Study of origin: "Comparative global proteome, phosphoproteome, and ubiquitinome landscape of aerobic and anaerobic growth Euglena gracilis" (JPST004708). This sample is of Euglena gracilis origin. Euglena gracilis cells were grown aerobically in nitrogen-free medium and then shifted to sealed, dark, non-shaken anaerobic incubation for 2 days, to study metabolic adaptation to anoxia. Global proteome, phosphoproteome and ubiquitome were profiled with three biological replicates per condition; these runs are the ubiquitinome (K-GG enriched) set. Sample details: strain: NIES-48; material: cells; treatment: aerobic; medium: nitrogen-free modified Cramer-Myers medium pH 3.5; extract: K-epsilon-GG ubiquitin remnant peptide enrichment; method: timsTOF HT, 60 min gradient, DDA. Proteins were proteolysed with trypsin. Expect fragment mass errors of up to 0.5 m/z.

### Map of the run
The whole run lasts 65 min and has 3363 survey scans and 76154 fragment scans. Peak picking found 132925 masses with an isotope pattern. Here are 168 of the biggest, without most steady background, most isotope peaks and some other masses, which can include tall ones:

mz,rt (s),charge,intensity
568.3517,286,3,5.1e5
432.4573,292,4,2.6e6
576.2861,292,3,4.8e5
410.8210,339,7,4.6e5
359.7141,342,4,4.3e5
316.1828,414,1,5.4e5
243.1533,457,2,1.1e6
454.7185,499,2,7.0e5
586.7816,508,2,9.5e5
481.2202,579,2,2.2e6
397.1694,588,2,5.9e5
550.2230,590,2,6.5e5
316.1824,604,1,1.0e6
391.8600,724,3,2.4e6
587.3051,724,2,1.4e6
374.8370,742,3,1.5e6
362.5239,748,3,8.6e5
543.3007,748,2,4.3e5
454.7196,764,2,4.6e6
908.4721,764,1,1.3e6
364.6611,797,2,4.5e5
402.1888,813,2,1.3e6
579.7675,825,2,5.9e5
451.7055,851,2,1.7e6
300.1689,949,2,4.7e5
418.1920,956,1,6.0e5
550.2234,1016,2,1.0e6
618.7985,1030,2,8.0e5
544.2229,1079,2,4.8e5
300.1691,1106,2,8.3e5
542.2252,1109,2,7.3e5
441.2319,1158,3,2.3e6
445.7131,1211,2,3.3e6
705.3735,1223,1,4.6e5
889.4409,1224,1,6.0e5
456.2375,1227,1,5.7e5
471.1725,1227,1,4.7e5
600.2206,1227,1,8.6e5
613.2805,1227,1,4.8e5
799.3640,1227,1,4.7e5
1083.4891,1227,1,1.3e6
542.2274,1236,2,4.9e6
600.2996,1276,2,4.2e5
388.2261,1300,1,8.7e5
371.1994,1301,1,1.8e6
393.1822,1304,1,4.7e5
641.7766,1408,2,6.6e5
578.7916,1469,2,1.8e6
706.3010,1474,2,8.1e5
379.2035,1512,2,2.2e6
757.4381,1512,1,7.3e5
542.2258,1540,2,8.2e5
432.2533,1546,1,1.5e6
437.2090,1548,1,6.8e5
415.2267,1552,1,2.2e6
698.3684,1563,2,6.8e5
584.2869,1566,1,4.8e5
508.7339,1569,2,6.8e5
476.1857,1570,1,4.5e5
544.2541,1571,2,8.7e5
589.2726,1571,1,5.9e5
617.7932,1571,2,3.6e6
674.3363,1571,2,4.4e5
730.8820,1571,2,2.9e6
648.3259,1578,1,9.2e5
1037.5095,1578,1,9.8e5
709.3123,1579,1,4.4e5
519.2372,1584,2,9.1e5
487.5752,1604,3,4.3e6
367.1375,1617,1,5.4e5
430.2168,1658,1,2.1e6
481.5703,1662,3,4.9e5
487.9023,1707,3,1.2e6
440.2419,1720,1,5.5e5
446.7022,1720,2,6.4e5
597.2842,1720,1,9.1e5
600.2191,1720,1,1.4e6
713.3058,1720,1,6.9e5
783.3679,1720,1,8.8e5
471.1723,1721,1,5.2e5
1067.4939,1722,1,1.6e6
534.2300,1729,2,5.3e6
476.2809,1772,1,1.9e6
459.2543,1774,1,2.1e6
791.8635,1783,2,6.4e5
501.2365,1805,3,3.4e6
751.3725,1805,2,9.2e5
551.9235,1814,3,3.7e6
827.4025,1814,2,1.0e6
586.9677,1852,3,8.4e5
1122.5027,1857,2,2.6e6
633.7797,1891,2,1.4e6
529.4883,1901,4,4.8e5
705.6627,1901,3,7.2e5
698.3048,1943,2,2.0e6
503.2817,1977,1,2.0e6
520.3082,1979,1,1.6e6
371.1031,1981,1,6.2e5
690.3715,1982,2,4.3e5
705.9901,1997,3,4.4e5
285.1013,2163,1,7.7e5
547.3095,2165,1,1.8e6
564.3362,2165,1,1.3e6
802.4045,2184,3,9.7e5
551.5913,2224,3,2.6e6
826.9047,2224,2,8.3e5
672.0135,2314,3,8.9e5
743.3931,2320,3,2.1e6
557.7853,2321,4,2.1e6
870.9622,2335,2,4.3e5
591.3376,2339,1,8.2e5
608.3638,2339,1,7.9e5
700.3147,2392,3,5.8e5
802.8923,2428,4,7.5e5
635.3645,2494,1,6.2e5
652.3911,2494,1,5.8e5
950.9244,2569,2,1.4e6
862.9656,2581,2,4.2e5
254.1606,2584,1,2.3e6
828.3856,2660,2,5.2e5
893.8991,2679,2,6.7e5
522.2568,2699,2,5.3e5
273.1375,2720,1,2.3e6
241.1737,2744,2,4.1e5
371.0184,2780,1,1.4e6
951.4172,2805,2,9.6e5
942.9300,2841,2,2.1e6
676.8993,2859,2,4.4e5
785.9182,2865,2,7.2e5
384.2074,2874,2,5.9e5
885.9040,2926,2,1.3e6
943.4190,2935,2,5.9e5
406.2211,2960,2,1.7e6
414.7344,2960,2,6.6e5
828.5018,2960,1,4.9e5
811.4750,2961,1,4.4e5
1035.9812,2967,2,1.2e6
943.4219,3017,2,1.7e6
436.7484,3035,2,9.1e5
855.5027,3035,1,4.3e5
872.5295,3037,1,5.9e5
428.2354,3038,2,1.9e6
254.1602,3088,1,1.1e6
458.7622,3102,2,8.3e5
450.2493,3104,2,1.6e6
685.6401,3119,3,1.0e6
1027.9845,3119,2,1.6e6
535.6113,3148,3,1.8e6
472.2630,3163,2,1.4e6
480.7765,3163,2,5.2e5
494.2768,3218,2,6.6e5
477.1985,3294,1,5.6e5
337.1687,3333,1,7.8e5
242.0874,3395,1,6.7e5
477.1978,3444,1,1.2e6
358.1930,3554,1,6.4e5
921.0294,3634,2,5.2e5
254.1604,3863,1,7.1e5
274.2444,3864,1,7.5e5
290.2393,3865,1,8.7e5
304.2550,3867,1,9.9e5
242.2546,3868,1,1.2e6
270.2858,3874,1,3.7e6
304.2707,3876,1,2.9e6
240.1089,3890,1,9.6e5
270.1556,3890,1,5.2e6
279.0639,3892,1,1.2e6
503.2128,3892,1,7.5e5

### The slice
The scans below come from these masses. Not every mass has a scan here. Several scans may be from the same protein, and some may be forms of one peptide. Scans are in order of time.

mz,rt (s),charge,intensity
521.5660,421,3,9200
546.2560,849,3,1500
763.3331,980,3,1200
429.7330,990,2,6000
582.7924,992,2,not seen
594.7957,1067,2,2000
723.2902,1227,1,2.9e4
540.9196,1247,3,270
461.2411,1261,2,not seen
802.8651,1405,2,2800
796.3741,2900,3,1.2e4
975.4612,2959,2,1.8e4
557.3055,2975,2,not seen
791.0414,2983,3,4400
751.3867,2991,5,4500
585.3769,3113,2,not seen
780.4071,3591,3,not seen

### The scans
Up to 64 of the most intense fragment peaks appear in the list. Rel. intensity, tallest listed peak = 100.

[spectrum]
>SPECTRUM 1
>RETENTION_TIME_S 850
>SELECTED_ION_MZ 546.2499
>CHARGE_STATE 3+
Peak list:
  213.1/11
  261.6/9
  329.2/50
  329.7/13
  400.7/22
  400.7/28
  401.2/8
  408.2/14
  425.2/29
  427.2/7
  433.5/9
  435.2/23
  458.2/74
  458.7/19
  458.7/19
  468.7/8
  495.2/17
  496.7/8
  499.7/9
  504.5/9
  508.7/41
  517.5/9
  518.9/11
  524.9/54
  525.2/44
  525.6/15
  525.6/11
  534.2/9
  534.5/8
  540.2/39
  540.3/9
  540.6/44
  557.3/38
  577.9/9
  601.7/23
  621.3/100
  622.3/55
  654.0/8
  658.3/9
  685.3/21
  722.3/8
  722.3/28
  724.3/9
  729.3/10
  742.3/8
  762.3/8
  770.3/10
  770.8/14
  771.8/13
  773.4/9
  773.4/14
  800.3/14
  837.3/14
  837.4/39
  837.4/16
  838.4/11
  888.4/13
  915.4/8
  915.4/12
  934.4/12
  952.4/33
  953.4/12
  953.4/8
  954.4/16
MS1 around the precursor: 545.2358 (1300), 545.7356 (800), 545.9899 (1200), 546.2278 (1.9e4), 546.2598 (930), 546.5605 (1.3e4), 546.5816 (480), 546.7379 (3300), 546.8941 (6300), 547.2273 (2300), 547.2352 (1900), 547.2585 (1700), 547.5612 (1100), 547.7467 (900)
Peptide call: PGRNPYDDTGELM[+15.9949]R
Estimated probability: 0.99
Alternatives: n/a
Source protein: Photosystem II reaction center protein I (psbI, P30395, Euglena gracilis)
Explained peaks: 435.2 -> y3 | 621.3 -> y5 | 722.3 -> y6 | 837.4 -> y7 | 952.4 -> y8 | 742.3 -> y12++ | 770.8 -> y13++ | 425.2 -> b4 | 213.1 -> b4++ | 261.6 -> b5++ | 685.3 -> b6 | 800.3 -> b7 | 400.7 -> b7++ | 915.4 -> b8 | 458.2 -> b8++ | 508.7 -> b9++ | 601.7 -> b11++ | 658.3 -> b12++ | 408.2 -> b4-NH3 | 499.7 -> b9-H2O++ | 540.6 -> prec-H2O+++ | 953.4 -> y8 iso1

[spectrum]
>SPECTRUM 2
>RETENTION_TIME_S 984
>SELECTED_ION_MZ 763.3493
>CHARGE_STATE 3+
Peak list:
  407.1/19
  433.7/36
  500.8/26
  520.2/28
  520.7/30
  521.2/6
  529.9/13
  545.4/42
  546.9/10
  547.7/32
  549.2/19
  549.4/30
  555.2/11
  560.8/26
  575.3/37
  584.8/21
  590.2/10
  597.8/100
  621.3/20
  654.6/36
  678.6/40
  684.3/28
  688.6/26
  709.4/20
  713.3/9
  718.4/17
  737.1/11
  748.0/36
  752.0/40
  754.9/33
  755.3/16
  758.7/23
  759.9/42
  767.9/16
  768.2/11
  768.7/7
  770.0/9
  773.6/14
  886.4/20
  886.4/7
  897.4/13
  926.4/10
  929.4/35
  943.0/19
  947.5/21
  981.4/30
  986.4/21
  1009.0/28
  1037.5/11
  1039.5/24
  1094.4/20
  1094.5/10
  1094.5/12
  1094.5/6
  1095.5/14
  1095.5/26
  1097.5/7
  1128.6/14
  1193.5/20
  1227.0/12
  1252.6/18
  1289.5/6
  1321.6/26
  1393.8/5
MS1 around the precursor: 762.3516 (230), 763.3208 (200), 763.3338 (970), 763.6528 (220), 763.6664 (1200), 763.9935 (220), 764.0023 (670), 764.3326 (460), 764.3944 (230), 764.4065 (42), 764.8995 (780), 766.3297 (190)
Peptide call: HVDK[+114.0429]MQNAGVGGPEEDSEFK
Estimated probability: 0.90
Alternatives: n/a
Source protein: Peptidyl-prolyl cis-trans isomerase (PPIL3B, A0AA51UAN9, Euglena gracilis)
Explained peaks: 1037.5 -> y9 | 1094.4 -> y10 | 547.7 -> y10++ | 1193.5 -> y11 | 1321.6 -> y13 | 718.4 -> y14++ | 1095.5 -> b9 | 654.6 -> b12++ | 767.9 -> b14++ | 597.8 -> b10++ or y11++

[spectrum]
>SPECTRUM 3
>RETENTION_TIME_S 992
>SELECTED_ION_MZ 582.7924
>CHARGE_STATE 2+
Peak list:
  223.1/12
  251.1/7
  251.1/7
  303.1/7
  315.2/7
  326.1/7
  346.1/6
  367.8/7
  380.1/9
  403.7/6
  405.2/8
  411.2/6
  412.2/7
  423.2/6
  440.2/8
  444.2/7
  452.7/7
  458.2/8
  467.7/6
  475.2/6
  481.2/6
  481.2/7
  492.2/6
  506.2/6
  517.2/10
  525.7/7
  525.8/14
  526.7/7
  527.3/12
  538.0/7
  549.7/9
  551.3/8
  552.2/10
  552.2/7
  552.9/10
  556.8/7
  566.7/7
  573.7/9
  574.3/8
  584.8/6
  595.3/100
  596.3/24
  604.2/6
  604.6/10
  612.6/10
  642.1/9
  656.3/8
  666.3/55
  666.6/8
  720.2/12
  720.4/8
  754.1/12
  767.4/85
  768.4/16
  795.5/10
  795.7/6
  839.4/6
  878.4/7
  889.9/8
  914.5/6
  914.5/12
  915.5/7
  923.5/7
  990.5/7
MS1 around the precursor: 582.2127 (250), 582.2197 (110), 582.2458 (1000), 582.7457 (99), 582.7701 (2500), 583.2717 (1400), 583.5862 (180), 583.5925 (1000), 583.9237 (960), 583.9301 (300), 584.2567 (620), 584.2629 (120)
Peptide call: SYFTAPSHVR
Estimated probability: 0.99
Alternatives: n/a
Source protein: 60S large subunit ribosomal protein uL24 (A0A7L5NT22, Euglena gracilis)
Explained peaks: 411.2 -> y3 | 595.3 -> y5 | 666.3 -> y6 | 767.4 -> y7 | 914.5 -> y8 | 251.1 -> b2 | 990.5 -> b9 | 380.1 -> b3-H2O | 552.2 -> b5-H2O | 223.1 -> a2 | 573.7 -> prec-H2O++ | 596.3 -> y5 iso1 | 768.4 -> y7 iso1 | 915.5 -> y8 iso1

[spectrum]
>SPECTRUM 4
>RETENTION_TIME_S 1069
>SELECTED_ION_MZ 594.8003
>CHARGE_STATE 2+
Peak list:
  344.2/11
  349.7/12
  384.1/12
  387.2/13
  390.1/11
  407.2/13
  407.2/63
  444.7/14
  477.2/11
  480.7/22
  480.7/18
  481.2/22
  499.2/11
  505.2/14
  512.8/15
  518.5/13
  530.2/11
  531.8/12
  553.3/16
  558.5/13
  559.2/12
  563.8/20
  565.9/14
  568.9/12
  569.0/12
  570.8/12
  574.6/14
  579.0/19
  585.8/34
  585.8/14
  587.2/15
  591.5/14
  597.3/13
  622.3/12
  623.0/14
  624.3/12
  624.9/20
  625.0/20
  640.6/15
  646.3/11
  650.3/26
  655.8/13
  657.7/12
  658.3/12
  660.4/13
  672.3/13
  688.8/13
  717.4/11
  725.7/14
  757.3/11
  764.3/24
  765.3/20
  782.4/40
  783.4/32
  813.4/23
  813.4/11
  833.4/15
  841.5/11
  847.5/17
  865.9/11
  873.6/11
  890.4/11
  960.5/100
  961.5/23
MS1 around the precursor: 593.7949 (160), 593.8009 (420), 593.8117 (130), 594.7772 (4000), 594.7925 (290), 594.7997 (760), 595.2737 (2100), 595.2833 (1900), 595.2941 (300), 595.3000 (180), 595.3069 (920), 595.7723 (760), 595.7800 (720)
Peptide call: EVFYKDPYK
Estimated probability: 0.95
Alternatives: n/a
Source protein: Photosystem II reaction center protein I (psbI, P30395, Euglena gracilis)
Explained peaks: 407.2 -> y3 | 650.3 -> y5 | 813.4 -> y6 | 960.5 -> y7 | 782.4 -> b6 | 390.1 -> y3-NH3 | 505.2 -> y4-NH3 | 764.3 -> b6-H2O | 585.8 -> prec-H2O++ | 961.5 -> y7 iso1

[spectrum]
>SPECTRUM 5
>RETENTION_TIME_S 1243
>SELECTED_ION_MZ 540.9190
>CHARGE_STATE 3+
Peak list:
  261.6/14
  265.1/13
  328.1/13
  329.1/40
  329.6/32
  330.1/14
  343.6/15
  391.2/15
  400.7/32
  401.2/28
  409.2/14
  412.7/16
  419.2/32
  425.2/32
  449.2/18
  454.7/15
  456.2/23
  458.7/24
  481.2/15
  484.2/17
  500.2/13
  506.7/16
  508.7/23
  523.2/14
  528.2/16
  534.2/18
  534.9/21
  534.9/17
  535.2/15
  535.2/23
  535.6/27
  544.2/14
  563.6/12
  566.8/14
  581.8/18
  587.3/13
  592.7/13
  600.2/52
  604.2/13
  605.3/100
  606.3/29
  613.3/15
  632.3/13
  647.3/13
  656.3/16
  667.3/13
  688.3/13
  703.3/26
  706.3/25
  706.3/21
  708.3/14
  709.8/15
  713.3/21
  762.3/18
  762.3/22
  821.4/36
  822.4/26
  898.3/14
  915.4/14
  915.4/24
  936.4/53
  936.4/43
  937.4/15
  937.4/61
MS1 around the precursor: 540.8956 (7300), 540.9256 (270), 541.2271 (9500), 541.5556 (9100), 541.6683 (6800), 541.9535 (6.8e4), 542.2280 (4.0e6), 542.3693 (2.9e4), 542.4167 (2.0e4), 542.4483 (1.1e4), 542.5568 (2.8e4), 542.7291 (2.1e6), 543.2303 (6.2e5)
Compared with scan 1, this peptide measures about 15.99 Da lighter. Shared peaks include scan 1's b4, b5++, b7++ and b8. Moved by the same mass: scan 1's y3 to 419.2, y5 to 605.3, y6 to 706.3, y7 to 821.4, y8 to 936.4.
Peptide call: PGRNPYDDTGELMR
Estimated probability: 0.99
Alternatives: n/a
Source protein: Photosystem II reaction center protein I (psbI, P30395, Euglena gracilis)
Explained peaks: 419.2 -> y3 | 605.3 -> y5 | 706.3 -> y6 | 821.4 -> y7 | 936.4 -> y8 | 656.3 -> y11++ | 762.3 -> y13++ | 425.2 -> b4 | 261.6 -> b5++ | 400.7 -> b7++ | 915.4 -> b8 | 587.3 -> y5-H2O | 688.3 -> y6-H2O | 667.3 -> b6-H2O | 508.7 -> b9++ or y13+++ | 535.2 -> prec-H2O+++ | 606.3 -> y5 iso1

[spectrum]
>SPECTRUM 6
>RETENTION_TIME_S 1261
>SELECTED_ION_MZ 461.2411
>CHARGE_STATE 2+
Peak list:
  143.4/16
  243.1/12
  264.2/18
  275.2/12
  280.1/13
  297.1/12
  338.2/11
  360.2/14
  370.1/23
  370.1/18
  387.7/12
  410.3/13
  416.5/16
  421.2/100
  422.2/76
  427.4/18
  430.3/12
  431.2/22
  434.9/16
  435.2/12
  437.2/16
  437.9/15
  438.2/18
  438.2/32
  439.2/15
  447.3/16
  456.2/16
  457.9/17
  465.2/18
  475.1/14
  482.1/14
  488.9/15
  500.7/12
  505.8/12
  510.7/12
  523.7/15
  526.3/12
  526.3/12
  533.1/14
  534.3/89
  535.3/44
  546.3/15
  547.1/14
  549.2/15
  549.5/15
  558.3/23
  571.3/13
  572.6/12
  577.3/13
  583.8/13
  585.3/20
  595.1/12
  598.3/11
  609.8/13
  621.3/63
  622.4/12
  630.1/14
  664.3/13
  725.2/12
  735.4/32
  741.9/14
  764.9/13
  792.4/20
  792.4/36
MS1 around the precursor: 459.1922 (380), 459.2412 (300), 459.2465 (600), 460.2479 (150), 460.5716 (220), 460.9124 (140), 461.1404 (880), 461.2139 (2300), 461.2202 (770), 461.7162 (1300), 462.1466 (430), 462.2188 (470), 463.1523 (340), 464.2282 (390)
Peptide call: EGNSLFVR
Estimated probability: 0.99
Alternatives: n/a
Source protein: Photosystem II CP47 reaction center protein (psbB, P14813, Euglena gracilis)
Explained peaks: 421.2 -> y3 | 534.3 -> y4 | 621.3 -> y5 | 735.4 -> y6 | 792.4 -> y7 | 370.1 -> b4-H2O | 622.4 -> y5 iso1

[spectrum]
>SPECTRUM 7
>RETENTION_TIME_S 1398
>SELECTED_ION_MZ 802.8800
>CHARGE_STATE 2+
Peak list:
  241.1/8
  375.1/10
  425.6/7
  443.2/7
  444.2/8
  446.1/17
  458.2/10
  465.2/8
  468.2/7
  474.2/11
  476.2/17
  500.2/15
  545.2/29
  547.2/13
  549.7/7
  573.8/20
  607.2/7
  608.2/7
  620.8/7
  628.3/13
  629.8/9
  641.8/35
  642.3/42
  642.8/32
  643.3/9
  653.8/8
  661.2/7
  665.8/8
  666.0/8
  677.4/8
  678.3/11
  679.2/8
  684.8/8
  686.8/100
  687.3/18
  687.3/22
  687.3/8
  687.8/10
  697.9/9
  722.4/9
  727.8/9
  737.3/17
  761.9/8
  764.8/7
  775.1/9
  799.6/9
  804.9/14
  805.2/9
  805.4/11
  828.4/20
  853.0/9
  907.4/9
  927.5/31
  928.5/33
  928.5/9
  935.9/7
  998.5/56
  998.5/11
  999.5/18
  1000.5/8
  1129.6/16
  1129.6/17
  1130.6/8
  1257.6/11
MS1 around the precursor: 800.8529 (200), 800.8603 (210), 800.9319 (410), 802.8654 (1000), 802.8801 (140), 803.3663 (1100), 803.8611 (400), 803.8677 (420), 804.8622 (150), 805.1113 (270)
Peptide call: TK[+114.0429]VGQAEVAMQDVD
Estimated probability: 0.99
Alternatives: n/a
Source protein: 60S large subunit ribosomal protein uL24 (A0A7L5NT22, Euglena gracilis)
Explained peaks: 476.2 -> y4 | 607.2 -> y5 | 678.3 -> y6 | 443.2 -> b3 | 500.2 -> b4 | 628.3 -> b5 | 828.4 -> b7 | 927.5 -> b8 | 998.5 -> b9 | 1129.6 -> b10 | 1257.6 -> b11 | 686.8 -> b12++ | 458.2 -> y4-H2O | 661.2 -> y6-NH3 | 1130.6 -> b10 iso1

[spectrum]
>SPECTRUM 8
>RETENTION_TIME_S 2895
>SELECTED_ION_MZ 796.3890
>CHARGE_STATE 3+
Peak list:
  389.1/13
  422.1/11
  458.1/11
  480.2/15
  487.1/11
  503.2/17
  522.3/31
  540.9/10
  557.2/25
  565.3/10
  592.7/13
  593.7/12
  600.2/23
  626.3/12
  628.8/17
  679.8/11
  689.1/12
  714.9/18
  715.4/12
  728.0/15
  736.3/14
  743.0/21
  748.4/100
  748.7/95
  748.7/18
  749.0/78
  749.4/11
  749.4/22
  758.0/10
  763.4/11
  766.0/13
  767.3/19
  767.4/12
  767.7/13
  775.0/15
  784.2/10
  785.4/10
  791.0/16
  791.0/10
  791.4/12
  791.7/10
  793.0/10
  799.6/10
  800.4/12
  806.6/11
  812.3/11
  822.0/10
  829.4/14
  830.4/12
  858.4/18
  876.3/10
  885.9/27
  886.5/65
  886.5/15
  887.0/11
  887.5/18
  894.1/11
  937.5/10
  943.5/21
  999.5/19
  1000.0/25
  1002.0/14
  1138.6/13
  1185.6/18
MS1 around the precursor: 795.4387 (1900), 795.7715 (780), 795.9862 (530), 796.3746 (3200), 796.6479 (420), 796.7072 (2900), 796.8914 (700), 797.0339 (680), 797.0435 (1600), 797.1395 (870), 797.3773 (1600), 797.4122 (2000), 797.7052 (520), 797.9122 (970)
Peptide call: SGPM[+15.9949]NNGDGIATAWLGHAVFIDK
Estimated probability: 0.99
Alternatives: n/a
Source protein: Photosystem II CP47 reaction center protein (psbB, P14813, Euglena gracilis)
Explained peaks: 522.3 -> y4 | 829.4 -> y7 | 886.5 -> y8 | 999.5 -> y9 | 1185.6 -> y10 | 628.8 -> y11++ | 679.8 -> y12++ | 714.9 -> y13++ | 800.4 -> y15++ | 885.9 -> y17++ | 943.5 -> y18++ | 1000.0 -> y19++ | 748.4 -> y21+++ | 389.1 -> b4 | 503.2 -> b5 | 600.2 -> b6-NH3

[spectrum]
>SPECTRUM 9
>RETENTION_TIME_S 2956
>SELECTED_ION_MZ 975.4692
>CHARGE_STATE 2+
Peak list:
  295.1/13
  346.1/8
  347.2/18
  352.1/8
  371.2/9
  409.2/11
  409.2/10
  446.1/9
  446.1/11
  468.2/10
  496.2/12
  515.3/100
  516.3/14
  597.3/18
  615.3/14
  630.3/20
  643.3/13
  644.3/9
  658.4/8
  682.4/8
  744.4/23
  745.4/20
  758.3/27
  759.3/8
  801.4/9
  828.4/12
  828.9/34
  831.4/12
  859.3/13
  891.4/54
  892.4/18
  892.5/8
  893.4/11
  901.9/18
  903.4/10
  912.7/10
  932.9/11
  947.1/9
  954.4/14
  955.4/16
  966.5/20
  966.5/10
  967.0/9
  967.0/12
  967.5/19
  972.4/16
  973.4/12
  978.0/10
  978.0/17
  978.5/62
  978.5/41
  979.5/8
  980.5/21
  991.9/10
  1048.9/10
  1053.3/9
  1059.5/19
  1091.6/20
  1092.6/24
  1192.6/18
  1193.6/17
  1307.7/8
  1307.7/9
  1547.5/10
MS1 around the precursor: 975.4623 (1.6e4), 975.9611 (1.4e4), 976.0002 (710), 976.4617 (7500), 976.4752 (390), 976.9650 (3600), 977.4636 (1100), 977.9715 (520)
Peptide call: FFGGSFDTLSFNDPATVK
Estimated probability: 0.99
Alternatives: n/a
Source protein: Photosystem II CP47 reaction center protein (psbB, P14813, Euglena gracilis)
Explained peaks: 347.2 -> y3 | 515.3 -> y5 | 630.3 -> y6 | 744.4 -> y7 | 891.4 -> y8 | 978.5 -> y9 | 1091.6 -> y10 | 1192.6 -> y11 | 1307.7 -> y12 | 828.9 -> y16++ | 901.9 -> y17++ | 295.1 -> b2 | 352.1 -> b3 | 409.2 -> b4 | 496.2 -> b5 | 643.3 -> b6 | 758.3 -> b7 | 859.3 -> b8 | 972.4 -> b9 | 1059.5 -> b10 | 954.4 -> b9-H2O | 468.2 -> a5 | 615.3 -> a6 | 831.4 -> a8 | 966.5 -> prec-H2O++ | 516.3 -> y5 iso1 | 759.3 -> b7 iso1 | 892.4 -> y8 iso1 | 973.4 -> b9 iso1 | 1193.6 -> y11 iso1

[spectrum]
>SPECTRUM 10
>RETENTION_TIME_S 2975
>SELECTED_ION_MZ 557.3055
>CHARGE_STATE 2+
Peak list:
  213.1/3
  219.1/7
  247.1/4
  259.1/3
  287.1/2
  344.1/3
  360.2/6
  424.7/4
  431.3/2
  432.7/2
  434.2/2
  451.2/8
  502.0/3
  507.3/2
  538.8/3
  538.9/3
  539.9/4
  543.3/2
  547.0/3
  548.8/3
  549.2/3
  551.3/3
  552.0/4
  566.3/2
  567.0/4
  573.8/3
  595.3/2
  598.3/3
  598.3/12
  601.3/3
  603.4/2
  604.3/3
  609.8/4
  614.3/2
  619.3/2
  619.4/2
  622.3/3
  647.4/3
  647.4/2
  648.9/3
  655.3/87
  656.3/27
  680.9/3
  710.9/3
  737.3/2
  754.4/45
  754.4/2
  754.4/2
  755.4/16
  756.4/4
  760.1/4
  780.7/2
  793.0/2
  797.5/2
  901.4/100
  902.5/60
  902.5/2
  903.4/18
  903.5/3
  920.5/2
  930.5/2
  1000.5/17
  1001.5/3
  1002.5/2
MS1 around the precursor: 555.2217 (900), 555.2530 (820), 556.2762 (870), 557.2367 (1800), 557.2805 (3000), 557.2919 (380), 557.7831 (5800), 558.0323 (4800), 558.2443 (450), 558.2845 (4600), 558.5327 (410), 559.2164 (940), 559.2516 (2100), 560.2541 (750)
Peptide call: IVFVGFFER
Estimated probability: 0.99
Alternatives: n/a
Source protein: Polyadenylate-binding protein (PABP1C, A0AA51UAK5, Euglena gracilis)
Explained peaks: 451.2 -> y3 | 598.3 -> y4 | 655.3 -> y5 | 754.4 -> y6 | 901.4 -> y7 | 1000.5 -> y8 | 213.1 -> b2 | 360.2 -> b3 | 287.1 -> y2-NH3 | 434.2 -> y3-NH3 | 737.3 -> y6-NH3 | 431.3 -> a4 | 656.3 -> y5 iso1 | 902.5 -> y7 iso1 | 1001.5 -> y8 iso1

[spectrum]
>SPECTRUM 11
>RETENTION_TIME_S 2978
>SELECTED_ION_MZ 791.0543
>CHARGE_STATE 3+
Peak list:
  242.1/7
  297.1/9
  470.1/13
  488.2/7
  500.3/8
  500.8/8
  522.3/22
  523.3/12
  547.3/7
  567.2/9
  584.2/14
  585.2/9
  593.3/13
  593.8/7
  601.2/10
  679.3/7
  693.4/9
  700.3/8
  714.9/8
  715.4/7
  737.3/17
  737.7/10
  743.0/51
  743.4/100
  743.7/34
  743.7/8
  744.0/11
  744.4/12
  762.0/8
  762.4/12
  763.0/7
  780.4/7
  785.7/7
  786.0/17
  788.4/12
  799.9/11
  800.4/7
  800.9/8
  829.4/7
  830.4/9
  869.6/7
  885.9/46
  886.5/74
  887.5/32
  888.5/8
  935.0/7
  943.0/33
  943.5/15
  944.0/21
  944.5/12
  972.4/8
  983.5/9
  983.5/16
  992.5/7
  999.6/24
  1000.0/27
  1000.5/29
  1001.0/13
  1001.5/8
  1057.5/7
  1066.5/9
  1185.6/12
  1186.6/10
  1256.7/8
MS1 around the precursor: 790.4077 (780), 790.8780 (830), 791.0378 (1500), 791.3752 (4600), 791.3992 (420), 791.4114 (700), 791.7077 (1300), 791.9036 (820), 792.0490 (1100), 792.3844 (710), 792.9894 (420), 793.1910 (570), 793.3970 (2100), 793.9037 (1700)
Relative to scan 8, the neutral mass is about 16.00 Da lighter. Shared peaks include that scan's y8, y9, y10, y13++, y15++, y17++, y18++ and y19++.
Peptide call: SGPMNNGDGIATAWLGHAVFIDK
Estimated probability: 0.99
Alternatives: n/a
Source protein: Photosystem II CP47 reaction center protein (psbB, P14813, Euglena gracilis)
Explained peaks: 522.3 -> y4 | 829.4 -> y7 | 886.5 -> y8 | 999.6 -> y9 | 500.3 -> y9++ | 1185.6 -> y10 | 593.3 -> y10++ | 1256.7 -> y11 | 679.3 -> y12++ | 714.9 -> y13++ | 799.9 -> y15++ | 885.9 -> y17++ | 943.0 -> y18++ | 1000.5 -> y19++ | 242.1 -> b3 | 601.2 -> b6 | 830.4 -> b9 | 743.7 -> b15++ | 470.1 -> b5-NH3 | 584.2 -> b6-NH3 | 762.4 -> y22+++ or y14-H2O++ | 887.5 -> y8 iso1 | 1186.6 -> y10 iso1

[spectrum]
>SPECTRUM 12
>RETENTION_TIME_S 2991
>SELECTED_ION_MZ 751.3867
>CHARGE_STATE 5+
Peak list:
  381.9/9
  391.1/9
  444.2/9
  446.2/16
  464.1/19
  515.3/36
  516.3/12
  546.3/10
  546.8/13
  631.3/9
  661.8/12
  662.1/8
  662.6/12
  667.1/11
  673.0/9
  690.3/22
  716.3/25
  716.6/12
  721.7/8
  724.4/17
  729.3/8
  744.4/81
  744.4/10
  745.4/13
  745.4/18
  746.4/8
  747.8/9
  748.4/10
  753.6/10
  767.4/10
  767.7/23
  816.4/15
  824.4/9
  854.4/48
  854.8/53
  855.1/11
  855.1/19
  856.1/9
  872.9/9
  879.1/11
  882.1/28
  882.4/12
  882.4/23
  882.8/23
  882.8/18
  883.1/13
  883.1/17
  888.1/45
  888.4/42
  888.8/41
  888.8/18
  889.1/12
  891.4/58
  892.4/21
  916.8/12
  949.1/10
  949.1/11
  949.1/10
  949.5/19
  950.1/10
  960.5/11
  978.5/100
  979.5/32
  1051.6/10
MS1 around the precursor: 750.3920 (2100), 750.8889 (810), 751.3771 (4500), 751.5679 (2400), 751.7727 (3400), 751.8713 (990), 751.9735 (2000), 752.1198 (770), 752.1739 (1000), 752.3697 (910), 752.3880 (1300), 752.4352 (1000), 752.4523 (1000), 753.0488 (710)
Relative to scan 9, the neutral mass is about 1802.97 Da heavier. The peaks in common include that scan's y5, y7, y8 and y9.
Peptide call: RAESKYSIEQVGVTVRFFGGSFDTLSFNDPATVK
Estimated probability: 0.90
Alternatives: n/a
Source protein: Photosystem II CP47 reaction center protein (psbB, P14813, Euglena gracilis)
Explained peaks: 515.3 -> y5 | 744.4 -> y7 | 891.4 -> y8 | 978.5 -> y9 | 444.2 -> b4 | 724.4 -> b13++ | 824.4 -> b15++ | 888.1 -> b24+++ | 960.5 -> y9-H2O | 854.4 -> y24+++ or b23+++ | 516.3 -> y5 iso1 | 892.4 -> y8 iso1 | 979.5 -> y9 iso1

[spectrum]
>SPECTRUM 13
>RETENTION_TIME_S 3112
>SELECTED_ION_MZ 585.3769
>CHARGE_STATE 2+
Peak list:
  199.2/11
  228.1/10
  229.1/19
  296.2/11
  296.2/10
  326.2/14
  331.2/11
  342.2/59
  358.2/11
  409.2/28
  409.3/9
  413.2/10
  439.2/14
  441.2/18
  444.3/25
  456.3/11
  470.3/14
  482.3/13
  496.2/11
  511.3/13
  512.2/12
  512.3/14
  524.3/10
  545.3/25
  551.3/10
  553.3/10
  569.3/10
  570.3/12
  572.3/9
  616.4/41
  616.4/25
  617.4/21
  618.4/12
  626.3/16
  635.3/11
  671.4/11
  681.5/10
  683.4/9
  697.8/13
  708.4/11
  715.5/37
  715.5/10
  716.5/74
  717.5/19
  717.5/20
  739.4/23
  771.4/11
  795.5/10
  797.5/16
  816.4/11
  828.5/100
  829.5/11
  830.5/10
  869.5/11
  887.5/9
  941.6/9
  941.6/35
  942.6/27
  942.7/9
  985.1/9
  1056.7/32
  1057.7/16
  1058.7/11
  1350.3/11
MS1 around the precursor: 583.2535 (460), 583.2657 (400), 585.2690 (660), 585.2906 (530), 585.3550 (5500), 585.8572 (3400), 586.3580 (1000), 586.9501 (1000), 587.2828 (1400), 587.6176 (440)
Peptide call: no confident match

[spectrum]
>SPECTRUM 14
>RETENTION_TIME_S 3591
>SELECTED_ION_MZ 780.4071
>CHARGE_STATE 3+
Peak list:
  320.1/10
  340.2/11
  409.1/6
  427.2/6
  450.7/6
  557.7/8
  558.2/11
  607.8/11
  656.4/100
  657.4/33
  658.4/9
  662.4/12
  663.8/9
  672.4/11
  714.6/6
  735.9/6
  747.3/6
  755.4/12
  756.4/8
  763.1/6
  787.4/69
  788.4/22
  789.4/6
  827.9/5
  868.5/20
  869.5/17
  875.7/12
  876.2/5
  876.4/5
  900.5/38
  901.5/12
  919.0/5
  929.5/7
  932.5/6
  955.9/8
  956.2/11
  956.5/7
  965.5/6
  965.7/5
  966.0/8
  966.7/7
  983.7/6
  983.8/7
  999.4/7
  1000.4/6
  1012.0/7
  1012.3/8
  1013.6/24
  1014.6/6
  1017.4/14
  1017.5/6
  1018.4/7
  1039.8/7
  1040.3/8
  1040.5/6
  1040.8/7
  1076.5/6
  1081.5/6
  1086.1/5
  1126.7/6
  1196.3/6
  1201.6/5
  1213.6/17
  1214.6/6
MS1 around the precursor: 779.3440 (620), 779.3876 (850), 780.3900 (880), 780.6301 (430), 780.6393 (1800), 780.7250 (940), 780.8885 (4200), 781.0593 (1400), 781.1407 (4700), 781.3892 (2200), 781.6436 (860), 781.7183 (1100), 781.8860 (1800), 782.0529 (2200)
Peptide call: M[+15.9949]PTFFETFPVILLDQNGVVR
Estimated probability: 0.90
Alternatives: n/a
Source protein: Photosystem II CP47 reaction center protein (psbB, P14813, Euglena gracilis)
Explained peaks: 672.4 -> y6 | 787.4 -> y7 | 900.5 -> y8 | 450.7 -> y8++ | 1013.6 -> y9 | 1126.7 -> y10 | 662.4 -> y12++ | 1017.4 -> b8 | 557.7 -> b9++ | 1213.6 -> b10 | 607.8 -> b10++ | 663.8 -> b11++ | 999.4 -> b8-H2O | 788.4 -> y7 iso1 | 901.5 -> y8 iso1 | 1000.4 -> b8-H2O iso1 | 1014.6 -> y9 iso1 | 1214.6 -> b10 iso1

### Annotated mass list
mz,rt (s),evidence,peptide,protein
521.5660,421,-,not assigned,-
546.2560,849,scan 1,PGRNPYDDTGELM[+15.9949]R,psbI
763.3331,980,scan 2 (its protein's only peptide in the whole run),HVDK[+114.0429]MQNAGVGGPEEDSEFK,PPIL3B (rests on one peptide)
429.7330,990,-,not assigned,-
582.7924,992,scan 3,SYFTAPSHVR,60S large subunit ribosomal protein uL24 (A0A7L5NT22)
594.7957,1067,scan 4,EVFYKDPYK,psbI
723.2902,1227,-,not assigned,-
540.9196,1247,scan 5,PGRNPYDDTGELMR,psbI
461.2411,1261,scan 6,EGNSLFVR,psbB
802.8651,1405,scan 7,TK[+114.0429]VGQAEVAMQDVD,60S large subunit ribosomal protein uL24 (A0A7L5NT22)
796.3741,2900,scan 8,SGPM[+15.9949]NNGDGIATAWLGHAVFIDK,psbB
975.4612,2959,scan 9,FFGGSFDTLSFNDPATVK,psbB
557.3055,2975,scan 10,IVFVGFFER,PABP1C
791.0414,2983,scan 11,SGPMNNGDGIATAWLGHAVFIDK,psbB
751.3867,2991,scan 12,RAESKYSIEQVGVTVRFFGGSFDTLSFNDPATVK,psbB
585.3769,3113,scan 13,not assigned,-
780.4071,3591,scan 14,M[+15.9949]PTFFETFPVILLDQNGVVR,psbB

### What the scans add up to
- Scans 1, 4 and 5: 2 peptides of Photosystem II reaction center protein I (psbI, P30395, Euglena gracilis). These scans cover residues 28-50 of its 53 residues.
- Scans 3 and 7: 2 peptides of 60S large subunit ribosomal protein uL24 (A0A7L5NT22, Euglena gracilis). These scans cover residues 17-26 and 133-146 of its 146 residues.
- Scans 6, 8, 9, 11, 12 and 14: 5 peptides of Photosystem II CP47 reaction center protein (psbB, P14813, Euglena gracilis). These scans cover residues 327-357, 359-378 and 385-418 of its 508 residues.